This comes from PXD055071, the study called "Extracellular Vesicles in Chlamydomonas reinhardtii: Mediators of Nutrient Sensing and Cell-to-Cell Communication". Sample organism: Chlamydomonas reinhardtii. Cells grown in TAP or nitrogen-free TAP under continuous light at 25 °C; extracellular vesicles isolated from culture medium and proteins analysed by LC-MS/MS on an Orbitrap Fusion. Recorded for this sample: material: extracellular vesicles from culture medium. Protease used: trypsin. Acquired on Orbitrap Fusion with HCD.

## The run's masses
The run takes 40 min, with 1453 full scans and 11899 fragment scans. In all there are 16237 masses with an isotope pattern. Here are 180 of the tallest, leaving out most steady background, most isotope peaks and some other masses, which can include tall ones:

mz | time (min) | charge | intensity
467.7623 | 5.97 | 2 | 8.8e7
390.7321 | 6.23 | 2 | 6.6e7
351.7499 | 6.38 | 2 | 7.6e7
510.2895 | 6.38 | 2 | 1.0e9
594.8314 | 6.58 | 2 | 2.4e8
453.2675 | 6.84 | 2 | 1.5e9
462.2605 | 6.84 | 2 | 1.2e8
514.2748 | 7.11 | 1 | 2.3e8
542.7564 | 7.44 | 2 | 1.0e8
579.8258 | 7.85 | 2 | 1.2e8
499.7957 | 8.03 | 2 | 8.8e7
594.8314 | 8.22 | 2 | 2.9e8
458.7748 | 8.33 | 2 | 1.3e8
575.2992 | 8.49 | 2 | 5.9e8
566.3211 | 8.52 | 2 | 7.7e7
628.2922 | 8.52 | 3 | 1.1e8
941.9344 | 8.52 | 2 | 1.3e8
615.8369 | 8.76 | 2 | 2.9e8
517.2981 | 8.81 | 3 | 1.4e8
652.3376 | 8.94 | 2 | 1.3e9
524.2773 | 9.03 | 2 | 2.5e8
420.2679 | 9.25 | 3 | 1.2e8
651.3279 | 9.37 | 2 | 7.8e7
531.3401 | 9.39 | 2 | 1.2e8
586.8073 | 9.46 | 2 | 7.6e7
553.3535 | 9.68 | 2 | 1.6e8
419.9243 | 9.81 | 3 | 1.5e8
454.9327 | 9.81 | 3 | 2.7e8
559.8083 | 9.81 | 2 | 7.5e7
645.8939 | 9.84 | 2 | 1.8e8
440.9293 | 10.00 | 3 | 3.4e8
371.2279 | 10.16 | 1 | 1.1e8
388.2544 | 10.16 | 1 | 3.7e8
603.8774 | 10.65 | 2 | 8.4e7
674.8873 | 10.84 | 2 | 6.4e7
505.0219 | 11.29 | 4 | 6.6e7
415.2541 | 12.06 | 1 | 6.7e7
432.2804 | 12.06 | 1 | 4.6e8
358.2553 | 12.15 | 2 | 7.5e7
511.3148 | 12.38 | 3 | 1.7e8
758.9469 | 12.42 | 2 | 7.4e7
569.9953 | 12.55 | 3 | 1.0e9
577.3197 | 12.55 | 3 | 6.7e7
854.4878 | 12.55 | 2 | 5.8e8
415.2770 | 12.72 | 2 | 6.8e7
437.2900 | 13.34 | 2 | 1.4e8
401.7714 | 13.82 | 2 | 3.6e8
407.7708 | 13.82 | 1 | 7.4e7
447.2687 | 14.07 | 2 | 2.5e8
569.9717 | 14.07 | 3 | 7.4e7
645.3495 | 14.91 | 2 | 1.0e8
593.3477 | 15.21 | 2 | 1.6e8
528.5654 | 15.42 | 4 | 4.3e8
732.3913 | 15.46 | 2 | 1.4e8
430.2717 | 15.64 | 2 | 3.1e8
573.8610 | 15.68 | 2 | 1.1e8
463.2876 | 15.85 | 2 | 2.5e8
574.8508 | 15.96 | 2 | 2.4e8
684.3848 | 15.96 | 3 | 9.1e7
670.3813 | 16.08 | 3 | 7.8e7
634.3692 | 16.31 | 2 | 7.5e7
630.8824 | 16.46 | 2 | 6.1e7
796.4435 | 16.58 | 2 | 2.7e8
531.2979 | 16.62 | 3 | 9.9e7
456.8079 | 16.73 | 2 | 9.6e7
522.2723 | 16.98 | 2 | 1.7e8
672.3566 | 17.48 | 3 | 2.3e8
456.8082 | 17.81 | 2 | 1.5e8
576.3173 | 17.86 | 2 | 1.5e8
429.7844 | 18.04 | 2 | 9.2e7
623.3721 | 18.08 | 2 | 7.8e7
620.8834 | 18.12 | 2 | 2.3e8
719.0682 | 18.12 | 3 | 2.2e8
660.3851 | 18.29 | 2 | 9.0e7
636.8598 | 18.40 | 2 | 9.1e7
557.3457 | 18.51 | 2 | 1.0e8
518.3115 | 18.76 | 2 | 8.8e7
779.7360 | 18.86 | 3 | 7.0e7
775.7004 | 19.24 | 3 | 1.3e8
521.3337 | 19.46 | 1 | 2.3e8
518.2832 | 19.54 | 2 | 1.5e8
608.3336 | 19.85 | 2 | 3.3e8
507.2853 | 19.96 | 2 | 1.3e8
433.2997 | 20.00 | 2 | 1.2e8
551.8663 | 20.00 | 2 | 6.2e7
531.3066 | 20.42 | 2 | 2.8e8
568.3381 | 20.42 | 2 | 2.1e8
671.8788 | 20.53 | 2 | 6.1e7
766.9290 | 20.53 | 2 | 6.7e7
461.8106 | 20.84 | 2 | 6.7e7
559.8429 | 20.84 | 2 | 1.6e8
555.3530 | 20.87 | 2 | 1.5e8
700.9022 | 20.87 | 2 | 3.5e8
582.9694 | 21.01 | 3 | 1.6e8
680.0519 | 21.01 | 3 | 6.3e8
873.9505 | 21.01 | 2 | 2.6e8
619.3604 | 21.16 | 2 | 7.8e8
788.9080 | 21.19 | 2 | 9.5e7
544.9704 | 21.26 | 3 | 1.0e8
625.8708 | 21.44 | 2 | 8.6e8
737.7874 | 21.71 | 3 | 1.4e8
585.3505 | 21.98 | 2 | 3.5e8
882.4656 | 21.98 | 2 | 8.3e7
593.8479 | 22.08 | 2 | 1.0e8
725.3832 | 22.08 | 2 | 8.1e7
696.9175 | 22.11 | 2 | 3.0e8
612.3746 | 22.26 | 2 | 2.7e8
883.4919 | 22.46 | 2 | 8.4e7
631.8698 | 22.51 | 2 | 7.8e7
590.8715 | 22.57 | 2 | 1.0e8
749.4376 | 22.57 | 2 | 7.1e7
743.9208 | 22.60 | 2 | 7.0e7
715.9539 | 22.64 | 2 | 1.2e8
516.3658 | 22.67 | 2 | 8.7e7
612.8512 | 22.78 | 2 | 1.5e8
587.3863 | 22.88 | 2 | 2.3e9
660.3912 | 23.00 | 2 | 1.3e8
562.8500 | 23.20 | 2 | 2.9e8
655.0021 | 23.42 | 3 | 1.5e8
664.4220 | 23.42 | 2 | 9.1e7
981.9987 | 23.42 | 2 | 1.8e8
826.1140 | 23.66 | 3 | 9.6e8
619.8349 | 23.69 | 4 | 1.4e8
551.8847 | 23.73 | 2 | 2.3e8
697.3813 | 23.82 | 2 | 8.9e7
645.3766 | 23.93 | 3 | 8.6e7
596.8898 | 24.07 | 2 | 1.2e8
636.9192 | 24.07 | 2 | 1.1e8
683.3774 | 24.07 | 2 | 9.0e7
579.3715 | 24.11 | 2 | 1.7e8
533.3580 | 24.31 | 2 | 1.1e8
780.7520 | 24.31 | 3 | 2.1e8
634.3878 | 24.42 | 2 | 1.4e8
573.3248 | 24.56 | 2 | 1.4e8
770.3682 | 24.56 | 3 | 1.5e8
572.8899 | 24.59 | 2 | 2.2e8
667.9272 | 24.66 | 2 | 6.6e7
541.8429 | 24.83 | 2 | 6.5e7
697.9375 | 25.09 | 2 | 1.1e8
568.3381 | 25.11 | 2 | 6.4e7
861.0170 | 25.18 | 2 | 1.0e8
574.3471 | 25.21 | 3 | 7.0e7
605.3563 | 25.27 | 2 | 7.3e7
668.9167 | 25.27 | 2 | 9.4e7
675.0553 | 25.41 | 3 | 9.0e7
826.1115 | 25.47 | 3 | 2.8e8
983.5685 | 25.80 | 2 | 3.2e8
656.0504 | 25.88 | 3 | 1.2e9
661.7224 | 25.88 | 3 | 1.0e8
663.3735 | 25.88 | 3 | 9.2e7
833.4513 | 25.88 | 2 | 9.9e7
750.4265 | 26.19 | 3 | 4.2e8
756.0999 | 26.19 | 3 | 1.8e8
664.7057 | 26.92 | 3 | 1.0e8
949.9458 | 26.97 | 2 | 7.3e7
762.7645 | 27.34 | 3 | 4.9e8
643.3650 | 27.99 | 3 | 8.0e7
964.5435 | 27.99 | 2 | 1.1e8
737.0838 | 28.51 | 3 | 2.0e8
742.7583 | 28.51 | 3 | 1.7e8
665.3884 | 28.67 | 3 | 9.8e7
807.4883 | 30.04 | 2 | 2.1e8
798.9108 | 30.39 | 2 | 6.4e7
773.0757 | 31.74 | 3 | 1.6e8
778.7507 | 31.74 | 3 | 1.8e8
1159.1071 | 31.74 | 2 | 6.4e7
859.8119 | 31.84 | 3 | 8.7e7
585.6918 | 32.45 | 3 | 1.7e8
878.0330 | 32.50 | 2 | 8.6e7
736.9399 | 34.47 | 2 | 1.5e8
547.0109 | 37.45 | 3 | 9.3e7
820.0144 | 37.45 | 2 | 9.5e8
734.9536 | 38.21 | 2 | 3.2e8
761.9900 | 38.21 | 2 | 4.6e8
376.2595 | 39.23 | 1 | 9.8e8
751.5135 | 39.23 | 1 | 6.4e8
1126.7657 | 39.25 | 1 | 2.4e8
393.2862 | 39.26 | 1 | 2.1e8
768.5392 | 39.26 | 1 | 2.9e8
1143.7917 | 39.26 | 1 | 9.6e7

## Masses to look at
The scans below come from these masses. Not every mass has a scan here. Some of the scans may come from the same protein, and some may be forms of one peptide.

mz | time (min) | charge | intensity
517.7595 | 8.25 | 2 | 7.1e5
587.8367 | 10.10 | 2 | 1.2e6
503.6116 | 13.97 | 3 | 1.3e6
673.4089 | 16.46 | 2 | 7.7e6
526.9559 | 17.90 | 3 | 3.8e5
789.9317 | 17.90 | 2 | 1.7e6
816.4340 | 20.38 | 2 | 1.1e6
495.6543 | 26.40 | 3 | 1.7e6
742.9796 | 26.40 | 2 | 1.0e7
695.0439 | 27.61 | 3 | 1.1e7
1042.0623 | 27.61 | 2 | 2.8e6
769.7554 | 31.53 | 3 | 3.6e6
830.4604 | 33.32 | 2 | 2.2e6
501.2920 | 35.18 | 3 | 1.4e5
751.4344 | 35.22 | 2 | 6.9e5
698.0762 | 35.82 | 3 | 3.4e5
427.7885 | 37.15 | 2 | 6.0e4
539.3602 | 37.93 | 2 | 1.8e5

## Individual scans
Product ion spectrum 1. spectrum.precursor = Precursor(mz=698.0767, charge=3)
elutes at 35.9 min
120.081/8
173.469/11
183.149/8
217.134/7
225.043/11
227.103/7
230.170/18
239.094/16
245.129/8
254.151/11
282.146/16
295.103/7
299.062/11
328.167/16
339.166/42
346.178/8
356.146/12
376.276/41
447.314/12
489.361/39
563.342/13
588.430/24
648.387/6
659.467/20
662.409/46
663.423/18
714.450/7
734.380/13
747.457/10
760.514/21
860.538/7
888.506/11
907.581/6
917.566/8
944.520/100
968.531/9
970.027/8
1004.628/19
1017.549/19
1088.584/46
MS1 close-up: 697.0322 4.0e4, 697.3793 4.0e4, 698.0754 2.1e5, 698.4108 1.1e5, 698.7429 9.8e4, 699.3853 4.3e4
Interpretation: [+229.1629]-VFSVPEEAPFTAVLK[+229.1629] (0.99)
Fragment ions:
376.276	y1
489.361	y2
588.430	y3
659.467	y4
760.514	y5
907.581	y6
1004.628	y7
563.342	b3
662.409	b4
888.506	b6
1017.549	b7
1088.584	b8
217.134	internal PF-28
227.103	internal PE
245.129	internal PF
328.167	internal PFT-18
346.178	internal PFT
356.146	internal PEE
120.081	Imm-F
230.170	whole tag

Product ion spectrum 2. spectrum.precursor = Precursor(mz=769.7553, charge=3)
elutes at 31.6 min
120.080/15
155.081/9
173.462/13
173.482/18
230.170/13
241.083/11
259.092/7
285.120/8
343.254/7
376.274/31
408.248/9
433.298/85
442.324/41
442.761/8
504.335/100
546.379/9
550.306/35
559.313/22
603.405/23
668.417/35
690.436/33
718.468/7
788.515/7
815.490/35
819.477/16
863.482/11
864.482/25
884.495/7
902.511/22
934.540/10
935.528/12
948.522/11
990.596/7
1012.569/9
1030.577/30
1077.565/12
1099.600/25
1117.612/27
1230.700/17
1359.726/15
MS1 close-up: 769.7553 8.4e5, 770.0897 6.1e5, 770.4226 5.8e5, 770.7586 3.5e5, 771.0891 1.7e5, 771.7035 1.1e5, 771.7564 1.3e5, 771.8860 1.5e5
Interpretation: [+229.1629]-LVPEFSQSLEEESVAGK[+229.1629] (0.99)
Fragment ions:
376.274	y1
433.298	y2
504.335	y3
603.405	y4
690.436	y5
819.477	y6
948.522	y7
1077.565	y8
343.254	b1
442.324	b2
668.417	b4
815.490	b5
902.511	b6
1030.577	b7
1117.612	b8
1230.700	b9
1359.726	b10
1012.569	b7-18
1099.600	b8-18
241.083	internal EE-18
259.092	internal EE
120.080	Imm-F
230.170	whole tag

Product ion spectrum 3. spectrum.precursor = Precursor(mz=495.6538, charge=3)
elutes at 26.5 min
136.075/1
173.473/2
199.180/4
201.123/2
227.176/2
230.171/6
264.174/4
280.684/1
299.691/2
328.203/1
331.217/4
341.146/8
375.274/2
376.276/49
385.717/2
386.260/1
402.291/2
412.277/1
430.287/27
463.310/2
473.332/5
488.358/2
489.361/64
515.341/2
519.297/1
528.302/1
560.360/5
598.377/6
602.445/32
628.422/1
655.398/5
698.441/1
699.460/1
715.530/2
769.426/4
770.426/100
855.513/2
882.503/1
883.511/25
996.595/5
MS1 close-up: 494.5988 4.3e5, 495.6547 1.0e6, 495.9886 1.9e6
Interpretation: [+229.1629]-TVPAGDILIK[+229.1629] (0.99)
Fragment ions:
376.276	y1
489.361	y2
602.445	y3
715.530	y4
331.217	b1
430.287	b2
598.377	b4
655.398	b5
770.426	b6
883.511	b7
996.595	b8
412.277	b2-18
402.291	a2
855.513	a7
199.180	internal IL-28
227.176	internal IL
341.146	internal PAGD
230.171	whole tag

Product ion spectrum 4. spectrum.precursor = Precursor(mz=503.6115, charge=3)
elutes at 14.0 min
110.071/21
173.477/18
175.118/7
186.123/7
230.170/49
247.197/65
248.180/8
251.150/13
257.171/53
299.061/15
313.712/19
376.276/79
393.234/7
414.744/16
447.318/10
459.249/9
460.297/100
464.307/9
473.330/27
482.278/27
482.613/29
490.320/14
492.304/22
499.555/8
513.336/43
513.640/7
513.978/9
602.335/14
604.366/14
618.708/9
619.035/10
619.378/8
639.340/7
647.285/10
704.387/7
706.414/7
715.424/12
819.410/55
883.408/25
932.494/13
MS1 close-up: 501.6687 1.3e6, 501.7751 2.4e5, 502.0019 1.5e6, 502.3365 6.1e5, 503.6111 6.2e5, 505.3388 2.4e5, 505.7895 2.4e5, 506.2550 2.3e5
Interpretation: [+229.1629]-YVM[+15.9949]EDIHK[+229.1629] (0.99)
Fragment ions:
376.276	y1
513.336	y2
257.171	y2(2+)
313.712	y3(2+)
393.234	b1
492.304	b2
639.340	b3
883.408	b5
704.387	b4-64
819.410	b5-64
932.494	b6-64
464.307	a2
482.278	p-64(3+)
110.071	Imm-H
230.170	whole tag
482.613	p-64(3+) isotope

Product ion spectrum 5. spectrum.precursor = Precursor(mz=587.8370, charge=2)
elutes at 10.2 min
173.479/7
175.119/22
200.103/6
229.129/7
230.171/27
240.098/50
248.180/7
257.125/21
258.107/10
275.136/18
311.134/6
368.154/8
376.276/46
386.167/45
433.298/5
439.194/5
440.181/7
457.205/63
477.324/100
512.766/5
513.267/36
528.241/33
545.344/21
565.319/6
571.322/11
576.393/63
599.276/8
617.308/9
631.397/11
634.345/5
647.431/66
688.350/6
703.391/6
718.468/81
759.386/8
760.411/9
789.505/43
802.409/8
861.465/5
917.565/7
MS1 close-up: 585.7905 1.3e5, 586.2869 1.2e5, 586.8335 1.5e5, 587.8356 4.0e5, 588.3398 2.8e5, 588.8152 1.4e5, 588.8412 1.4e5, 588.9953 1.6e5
Interpretation: [+42.0106]-SQQAAAVTK[+229.1629] (0.99)
Fragment ions:
376.276	y1
477.324	y2
576.393	y3
647.431	y4
718.468	y5
789.505	y6
917.565	y7
258.107	b2
386.167	b3
457.205	b4
528.241	b5
599.276	b6
240.098	b2-18
368.154	b3-18
439.194	b4-18
440.181	b4-17
200.103	internal QA
229.129	internal QQ-28
257.125	internal QQ
230.171	whole tag

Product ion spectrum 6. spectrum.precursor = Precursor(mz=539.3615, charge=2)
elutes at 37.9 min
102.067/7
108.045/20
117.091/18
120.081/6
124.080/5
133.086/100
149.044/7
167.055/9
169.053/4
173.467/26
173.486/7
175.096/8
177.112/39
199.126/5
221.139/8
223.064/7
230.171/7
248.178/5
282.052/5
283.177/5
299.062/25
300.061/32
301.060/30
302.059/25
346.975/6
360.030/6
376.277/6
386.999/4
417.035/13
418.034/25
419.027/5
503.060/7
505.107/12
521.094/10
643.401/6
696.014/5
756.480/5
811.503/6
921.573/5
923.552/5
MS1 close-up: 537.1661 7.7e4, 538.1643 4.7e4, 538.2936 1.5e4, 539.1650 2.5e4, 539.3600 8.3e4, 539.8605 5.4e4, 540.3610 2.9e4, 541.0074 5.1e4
Interpretation: no reliable match

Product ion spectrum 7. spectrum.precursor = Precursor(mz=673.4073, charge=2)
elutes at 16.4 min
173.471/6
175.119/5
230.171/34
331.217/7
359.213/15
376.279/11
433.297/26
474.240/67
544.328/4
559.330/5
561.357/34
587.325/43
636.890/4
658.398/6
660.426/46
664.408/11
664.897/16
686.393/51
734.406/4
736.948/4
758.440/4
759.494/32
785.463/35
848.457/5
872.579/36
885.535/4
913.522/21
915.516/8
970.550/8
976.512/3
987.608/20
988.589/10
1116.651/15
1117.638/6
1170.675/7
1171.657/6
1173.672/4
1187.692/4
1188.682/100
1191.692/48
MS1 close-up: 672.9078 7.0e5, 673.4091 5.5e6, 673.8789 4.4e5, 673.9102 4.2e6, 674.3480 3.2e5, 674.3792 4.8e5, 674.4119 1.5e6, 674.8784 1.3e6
Interpretation: [+229.1629]-EDIVVQGK[+229.1629] (0.99)
Fragment ions:
376.279	y1
433.297	y2
561.357	y3
660.426	y4
759.494	y5
872.579	y6
987.608	y7
359.213	b1
474.240	b2
587.325	b3
686.393	b4
785.463	b5
913.522	b6
970.550	b7
544.328	y3-17
331.217	a1
559.330	a3
658.398	a4
664.408	p-18(2+)
664.897	p-17(2+)
230.171	whole tag

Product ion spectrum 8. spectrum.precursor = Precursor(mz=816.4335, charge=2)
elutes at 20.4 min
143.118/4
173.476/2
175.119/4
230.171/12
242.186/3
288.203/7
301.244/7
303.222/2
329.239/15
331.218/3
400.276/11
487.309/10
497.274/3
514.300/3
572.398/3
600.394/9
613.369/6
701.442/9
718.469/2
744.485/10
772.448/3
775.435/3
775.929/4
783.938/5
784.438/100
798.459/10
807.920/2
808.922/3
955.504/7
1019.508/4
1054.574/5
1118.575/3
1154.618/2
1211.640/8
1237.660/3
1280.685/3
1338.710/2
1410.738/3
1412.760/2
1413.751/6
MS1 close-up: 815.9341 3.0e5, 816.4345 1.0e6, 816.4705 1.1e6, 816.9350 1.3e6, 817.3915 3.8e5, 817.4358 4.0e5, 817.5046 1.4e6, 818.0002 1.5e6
Interpretation: [+229.1629]-TM[+15.9949]GGNLAEVPELR (0.90)
Fragment ions:
175.119	y1
288.203	y2
514.300	y4
613.369	y5
1154.618	y11
331.218	b1
1019.508	b8
1118.575	b9
497.274	y4-17
1237.660	y12-64
955.504	b8-64
1054.574	b9-64
303.222	a1
784.438	p-64(2+)
807.920	p-17(2+)
230.171	whole tag

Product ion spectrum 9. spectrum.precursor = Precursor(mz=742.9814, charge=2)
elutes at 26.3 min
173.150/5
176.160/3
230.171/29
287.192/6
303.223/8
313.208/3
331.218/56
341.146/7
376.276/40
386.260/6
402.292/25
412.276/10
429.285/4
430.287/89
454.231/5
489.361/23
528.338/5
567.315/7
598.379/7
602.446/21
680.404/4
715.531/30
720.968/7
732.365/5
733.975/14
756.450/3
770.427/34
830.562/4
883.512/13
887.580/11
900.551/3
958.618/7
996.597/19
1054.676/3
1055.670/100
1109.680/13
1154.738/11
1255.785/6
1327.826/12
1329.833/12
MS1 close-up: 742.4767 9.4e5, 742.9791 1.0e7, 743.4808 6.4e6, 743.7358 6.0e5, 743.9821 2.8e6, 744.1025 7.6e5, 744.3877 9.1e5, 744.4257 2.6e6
The same neutral mass as scan 3, in a different charge state and at about the same time. The peaks in common include that scan's b4, b6, b7, b8, y1, y2, y3 and y4.
Interpretation: [+229.1629]-TVPAGDILIK[+229.1629] (0.90)
Fragment ions:
376.276	y1
489.361	y2
602.446	y3
715.531	y4
830.562	y5
887.580	y6
958.618	y7
1055.670	y8
528.338	y8(2+)
1154.738	y9
331.218	b1
430.287	b2
598.379	b4
770.427	b6
883.512	b7
996.597	b8
1109.680	b9
412.276	b2-18
303.223	a1
402.292	a2
733.975	p-18(2+)
341.146	internal PAGD
454.231	internal PAGDI
567.315	internal PAGDIL
230.171	whole tag

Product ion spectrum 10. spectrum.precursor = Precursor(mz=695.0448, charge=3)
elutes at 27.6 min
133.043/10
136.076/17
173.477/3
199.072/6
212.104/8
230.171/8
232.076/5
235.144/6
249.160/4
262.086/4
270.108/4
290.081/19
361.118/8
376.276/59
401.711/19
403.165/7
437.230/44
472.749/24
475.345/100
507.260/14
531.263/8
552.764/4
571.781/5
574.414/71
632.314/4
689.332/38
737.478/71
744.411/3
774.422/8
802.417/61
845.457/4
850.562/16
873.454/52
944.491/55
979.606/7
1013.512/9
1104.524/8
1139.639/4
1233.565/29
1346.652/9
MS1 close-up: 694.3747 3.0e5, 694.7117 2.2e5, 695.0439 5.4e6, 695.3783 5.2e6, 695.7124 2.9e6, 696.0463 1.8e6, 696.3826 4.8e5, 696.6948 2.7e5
Interpretation: [+229.1629]-EGDTGLAAC[+57.0215]ELYVVK[+229.1629] (0.99)
Fragment ions:
376.276	y1
475.345	y2
574.414	y3
737.478	y4
850.562	y5
979.606	y6
1139.639	y7
531.263	b3
632.314	b4
689.332	b5
802.417	b6
873.454	b7
944.491	b8
1104.524	b9
1233.565	b10
1346.652	b11
774.422	a6
845.457	a7
232.076	internal AC[+57.0215]
262.086	internal C[+57.0215]E-28
290.081	internal C[+57.0215]E
361.118	internal AC[+57.0215]E
403.165	internal C[+57.0215]EL
133.043	Imm-C(cam)
136.076	Imm-Y
230.171	whole tag

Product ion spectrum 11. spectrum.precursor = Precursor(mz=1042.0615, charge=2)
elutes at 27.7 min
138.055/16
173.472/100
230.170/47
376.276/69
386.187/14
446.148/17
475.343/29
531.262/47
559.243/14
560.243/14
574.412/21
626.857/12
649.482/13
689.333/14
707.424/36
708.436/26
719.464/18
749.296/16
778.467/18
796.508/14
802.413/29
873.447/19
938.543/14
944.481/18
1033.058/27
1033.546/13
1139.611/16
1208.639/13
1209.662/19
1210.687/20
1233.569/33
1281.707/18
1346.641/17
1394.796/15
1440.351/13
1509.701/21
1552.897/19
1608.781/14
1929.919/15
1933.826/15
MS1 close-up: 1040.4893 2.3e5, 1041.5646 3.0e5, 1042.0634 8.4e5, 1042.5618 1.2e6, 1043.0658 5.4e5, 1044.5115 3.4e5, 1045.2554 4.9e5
The same neutral mass as scan 10, in a different charge state and at about the same time. The peaks in common include scan 10's b6, b7, b8, b10, b11, y1, y2 and y3.
Interpretation: [+229.1629]-EGDTGLAAC[+57.0215]ELYVVK[+229.1629] (0.99)
Fragment ions:
376.276	y1
475.343	y2
574.412	y3
1139.611	y7
1210.687	y8
1281.707	y9
1394.796	y10
531.262	b3
689.333	b5
802.413	b6
873.447	b7
944.481	b8
1233.569	b10
1346.641	b11
1509.701	b12
1608.781	b13
719.464	y4-18
1033.058	p-18(2+)
1033.546	p-17(2+)
230.170	whole tag

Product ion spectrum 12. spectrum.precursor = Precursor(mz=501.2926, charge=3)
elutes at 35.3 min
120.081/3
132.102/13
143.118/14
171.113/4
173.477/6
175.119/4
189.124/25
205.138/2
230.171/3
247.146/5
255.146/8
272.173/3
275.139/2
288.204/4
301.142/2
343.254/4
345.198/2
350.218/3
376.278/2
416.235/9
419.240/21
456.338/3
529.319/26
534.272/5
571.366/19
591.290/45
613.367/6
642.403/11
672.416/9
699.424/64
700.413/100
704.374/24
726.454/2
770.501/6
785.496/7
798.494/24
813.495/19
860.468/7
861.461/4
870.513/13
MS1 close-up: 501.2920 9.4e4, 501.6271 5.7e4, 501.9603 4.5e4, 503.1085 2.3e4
Interpretation: [+229.1629]-DALLGVLGDFPR (0.99)
Fragment ions:
175.119	y1
272.173	y2
419.240	y3
534.272	y4
591.290	y5
704.374	y6
860.468	y8
345.198	b1
416.235	b2
529.319	b3
642.403	b4
699.424	b5
798.494	b6
255.146	y2-17
770.501	a6
143.118	internal LG-28
171.113	internal LG
120.081	Imm-F
230.171	whole tag

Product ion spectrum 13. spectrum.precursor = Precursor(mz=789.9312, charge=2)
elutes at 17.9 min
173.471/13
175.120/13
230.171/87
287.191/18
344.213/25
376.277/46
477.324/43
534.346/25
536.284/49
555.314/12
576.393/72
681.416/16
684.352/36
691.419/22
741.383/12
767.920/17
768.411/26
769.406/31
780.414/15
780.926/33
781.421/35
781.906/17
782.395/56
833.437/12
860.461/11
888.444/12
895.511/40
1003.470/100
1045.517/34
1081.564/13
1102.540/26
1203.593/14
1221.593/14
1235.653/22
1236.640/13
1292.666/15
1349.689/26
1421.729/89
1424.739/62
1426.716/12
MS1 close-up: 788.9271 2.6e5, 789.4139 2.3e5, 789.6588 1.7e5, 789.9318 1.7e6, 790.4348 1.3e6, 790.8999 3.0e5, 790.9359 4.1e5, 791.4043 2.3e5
Interpretation: [+229.1629]-GGPGGEGFDVTK[+229.1629] (0.99)
Fragment ions:
376.277	y1
477.324	y2
576.393	y3
691.419	y4
895.511	y6
1081.564	y8
1235.653	y10
1292.666	y11
287.191	b1
344.213	b2
555.314	b5
684.352	b6
741.383	b7
888.444	b8
1003.470	b9
1102.540	b10
1203.593	b11
780.926	p-18(2+)
781.421	p-17(2+)
230.171	whole tag

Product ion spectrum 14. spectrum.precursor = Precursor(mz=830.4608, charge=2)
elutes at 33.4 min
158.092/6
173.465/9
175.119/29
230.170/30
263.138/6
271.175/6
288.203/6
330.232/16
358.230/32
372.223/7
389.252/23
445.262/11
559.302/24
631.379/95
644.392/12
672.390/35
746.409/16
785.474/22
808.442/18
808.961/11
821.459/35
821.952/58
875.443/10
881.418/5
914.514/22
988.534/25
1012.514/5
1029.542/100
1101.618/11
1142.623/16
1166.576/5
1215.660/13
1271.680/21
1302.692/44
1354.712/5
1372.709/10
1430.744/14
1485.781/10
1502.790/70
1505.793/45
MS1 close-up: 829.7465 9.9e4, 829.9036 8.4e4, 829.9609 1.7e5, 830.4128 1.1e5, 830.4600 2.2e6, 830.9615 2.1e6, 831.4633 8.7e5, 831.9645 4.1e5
Interpretation: [+229.1629]-QSNILEDLETLR (0.99)
Fragment ions:
175.119	y1
288.203	y2
389.252	y3
631.379	y5
746.409	y6
875.443	y7
988.534	y8
1101.618	y9
1215.660	y10
1302.692	y11
358.230	b1
445.262	b2
559.302	b3
672.390	b4
785.474	b5
914.514	b6
1029.542	b7
1142.623	b8
1271.680	b9
1372.709	b10
158.092	y1-17
271.175	y2-17
372.223	y3-17
1012.514	b7-17
1354.712	b10-18
330.232	a1
644.392	a4
821.459	p-18(2+)
821.952	p-17(2+)
230.170	whole tag

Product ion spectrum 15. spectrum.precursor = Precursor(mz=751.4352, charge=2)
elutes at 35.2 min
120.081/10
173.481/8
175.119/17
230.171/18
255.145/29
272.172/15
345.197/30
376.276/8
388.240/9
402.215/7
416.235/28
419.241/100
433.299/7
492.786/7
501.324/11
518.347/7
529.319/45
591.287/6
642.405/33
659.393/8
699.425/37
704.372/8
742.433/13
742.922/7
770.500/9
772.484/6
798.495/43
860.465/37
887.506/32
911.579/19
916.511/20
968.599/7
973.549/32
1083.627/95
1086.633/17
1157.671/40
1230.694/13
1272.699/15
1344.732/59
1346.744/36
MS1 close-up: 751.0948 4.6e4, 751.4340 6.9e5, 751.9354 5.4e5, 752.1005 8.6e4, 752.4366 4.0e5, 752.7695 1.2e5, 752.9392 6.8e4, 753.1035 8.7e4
Same neutral mass as scan 12, in a different charge state and at about the same time. Recurring here: scan 12's b5, b6, y1, y2, y3, y5, y6 and y8.
Interpretation: [+229.1629]-DALLGVLGDFPR (0.99)
Fragment ions:
175.119	y1
272.172	y2
419.241	y3
591.287	y5
704.372	y6
860.465	y8
973.549	y9
1086.633	y10
1157.671	y11
345.197	b1
416.235	b2
529.319	b3
642.405	b4
699.425	b5
798.495	b6
911.579	b7
968.599	b8
1083.627	b9
1230.694	b10
255.145	y2-17
402.215	y3-17
388.240	a2
501.324	a3
770.500	a6
742.433	p-18(2+)
742.922	p-17(2+)
120.081	Imm-F
230.171	whole tag

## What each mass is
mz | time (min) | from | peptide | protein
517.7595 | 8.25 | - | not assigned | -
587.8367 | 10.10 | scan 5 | [+42.0106]-SQQAAAVTK[+229.1629] | PR46a
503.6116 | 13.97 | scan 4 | [+229.1629]-YVM[+15.9949]EDIHK[+229.1629] | dihydroxy-acid dehydratase (A8IX80)
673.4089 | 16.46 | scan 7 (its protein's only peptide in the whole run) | [+229.1629]-EDIVVQGK[+229.1629] | Uncharacterized protein (A8I5F7) (rests on one peptide)
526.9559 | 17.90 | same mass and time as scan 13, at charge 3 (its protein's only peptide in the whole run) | [+229.1629]-GGPGGEGFDVTK[+229.1629] | DRG1p (rests on one peptide)
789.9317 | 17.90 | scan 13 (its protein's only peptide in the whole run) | [+229.1629]-GGPGGEGFDVTK[+229.1629] | DRG1p (rests on one peptide)
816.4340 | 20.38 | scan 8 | [+229.1629]-TM[+15.9949]GGNLAEVPELR | dihydroxy-acid dehydratase (A8IX80)
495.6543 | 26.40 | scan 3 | [+229.1629]-TVPAGDILIK[+229.1629] | cGMP-dependent protein kinase (A0A2K3CTP9)
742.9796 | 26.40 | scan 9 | [+229.1629]-TVPAGDILIK[+229.1629] | cGMP-dependent protein kinase (A0A2K3CTP9)
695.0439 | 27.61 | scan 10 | [+229.1629]-EGDTGLAAC[+57.0215]ELYVVK[+229.1629] | cGMP-dependent protein kinase (A0A2K3CTP9)
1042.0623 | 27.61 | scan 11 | [+229.1629]-EGDTGLAAC[+57.0215]ELYVVK[+229.1629] | cGMP-dependent protein kinase (A0A2K3CTP9)
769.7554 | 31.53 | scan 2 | [+229.1629]-LVPEFSQSLEEESVAGK[+229.1629] | Coatomer subunit delta (A8I901)
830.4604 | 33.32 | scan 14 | [+229.1629]-QSNILEDLETLR | Coatomer subunit delta (A8I901)
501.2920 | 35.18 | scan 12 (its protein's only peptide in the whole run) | [+229.1629]-DALLGVLGDFPR | Uncharacterized protein (A0A2K3DCF1) (rests on one peptide)
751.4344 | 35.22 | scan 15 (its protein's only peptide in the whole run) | [+229.1629]-DALLGVLGDFPR | Uncharacterized protein (A0A2K3DCF1) (rests on one peptide)
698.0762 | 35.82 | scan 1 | [+229.1629]-VFSVPEEAPFTAVLK[+229.1629] | PR46a
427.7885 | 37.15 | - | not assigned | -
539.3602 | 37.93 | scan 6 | not assigned | -

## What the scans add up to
- Scans 1 and 5: 2 peptides of Ubiquitin-fold modifier 1 (PR46a, Q94EY2). These scans cover residues 2-10 and 27-41 of its 96 residues.
- Scans 2 and 14: 2 peptides of Coatomer subunit delta (CHLRE_02g089100v5, A8I901). These scans cover residues 73-84 and 89-105 of its 511 residues.
- Scans 3, 9, 10 and 11: 2 peptides of cGMP-dependent protein kinase (CHLRE_16g663200v5, A0A2K3CTP9). These scans cover residues 66-90 of its 707 residues.
- Scans 4 and 8: 2 peptides of dihydroxy-acid dehydratase (CHLRE_03g206600v5, A8IX80). These scans cover residues 359-366 and 394-406 of its 604 residues.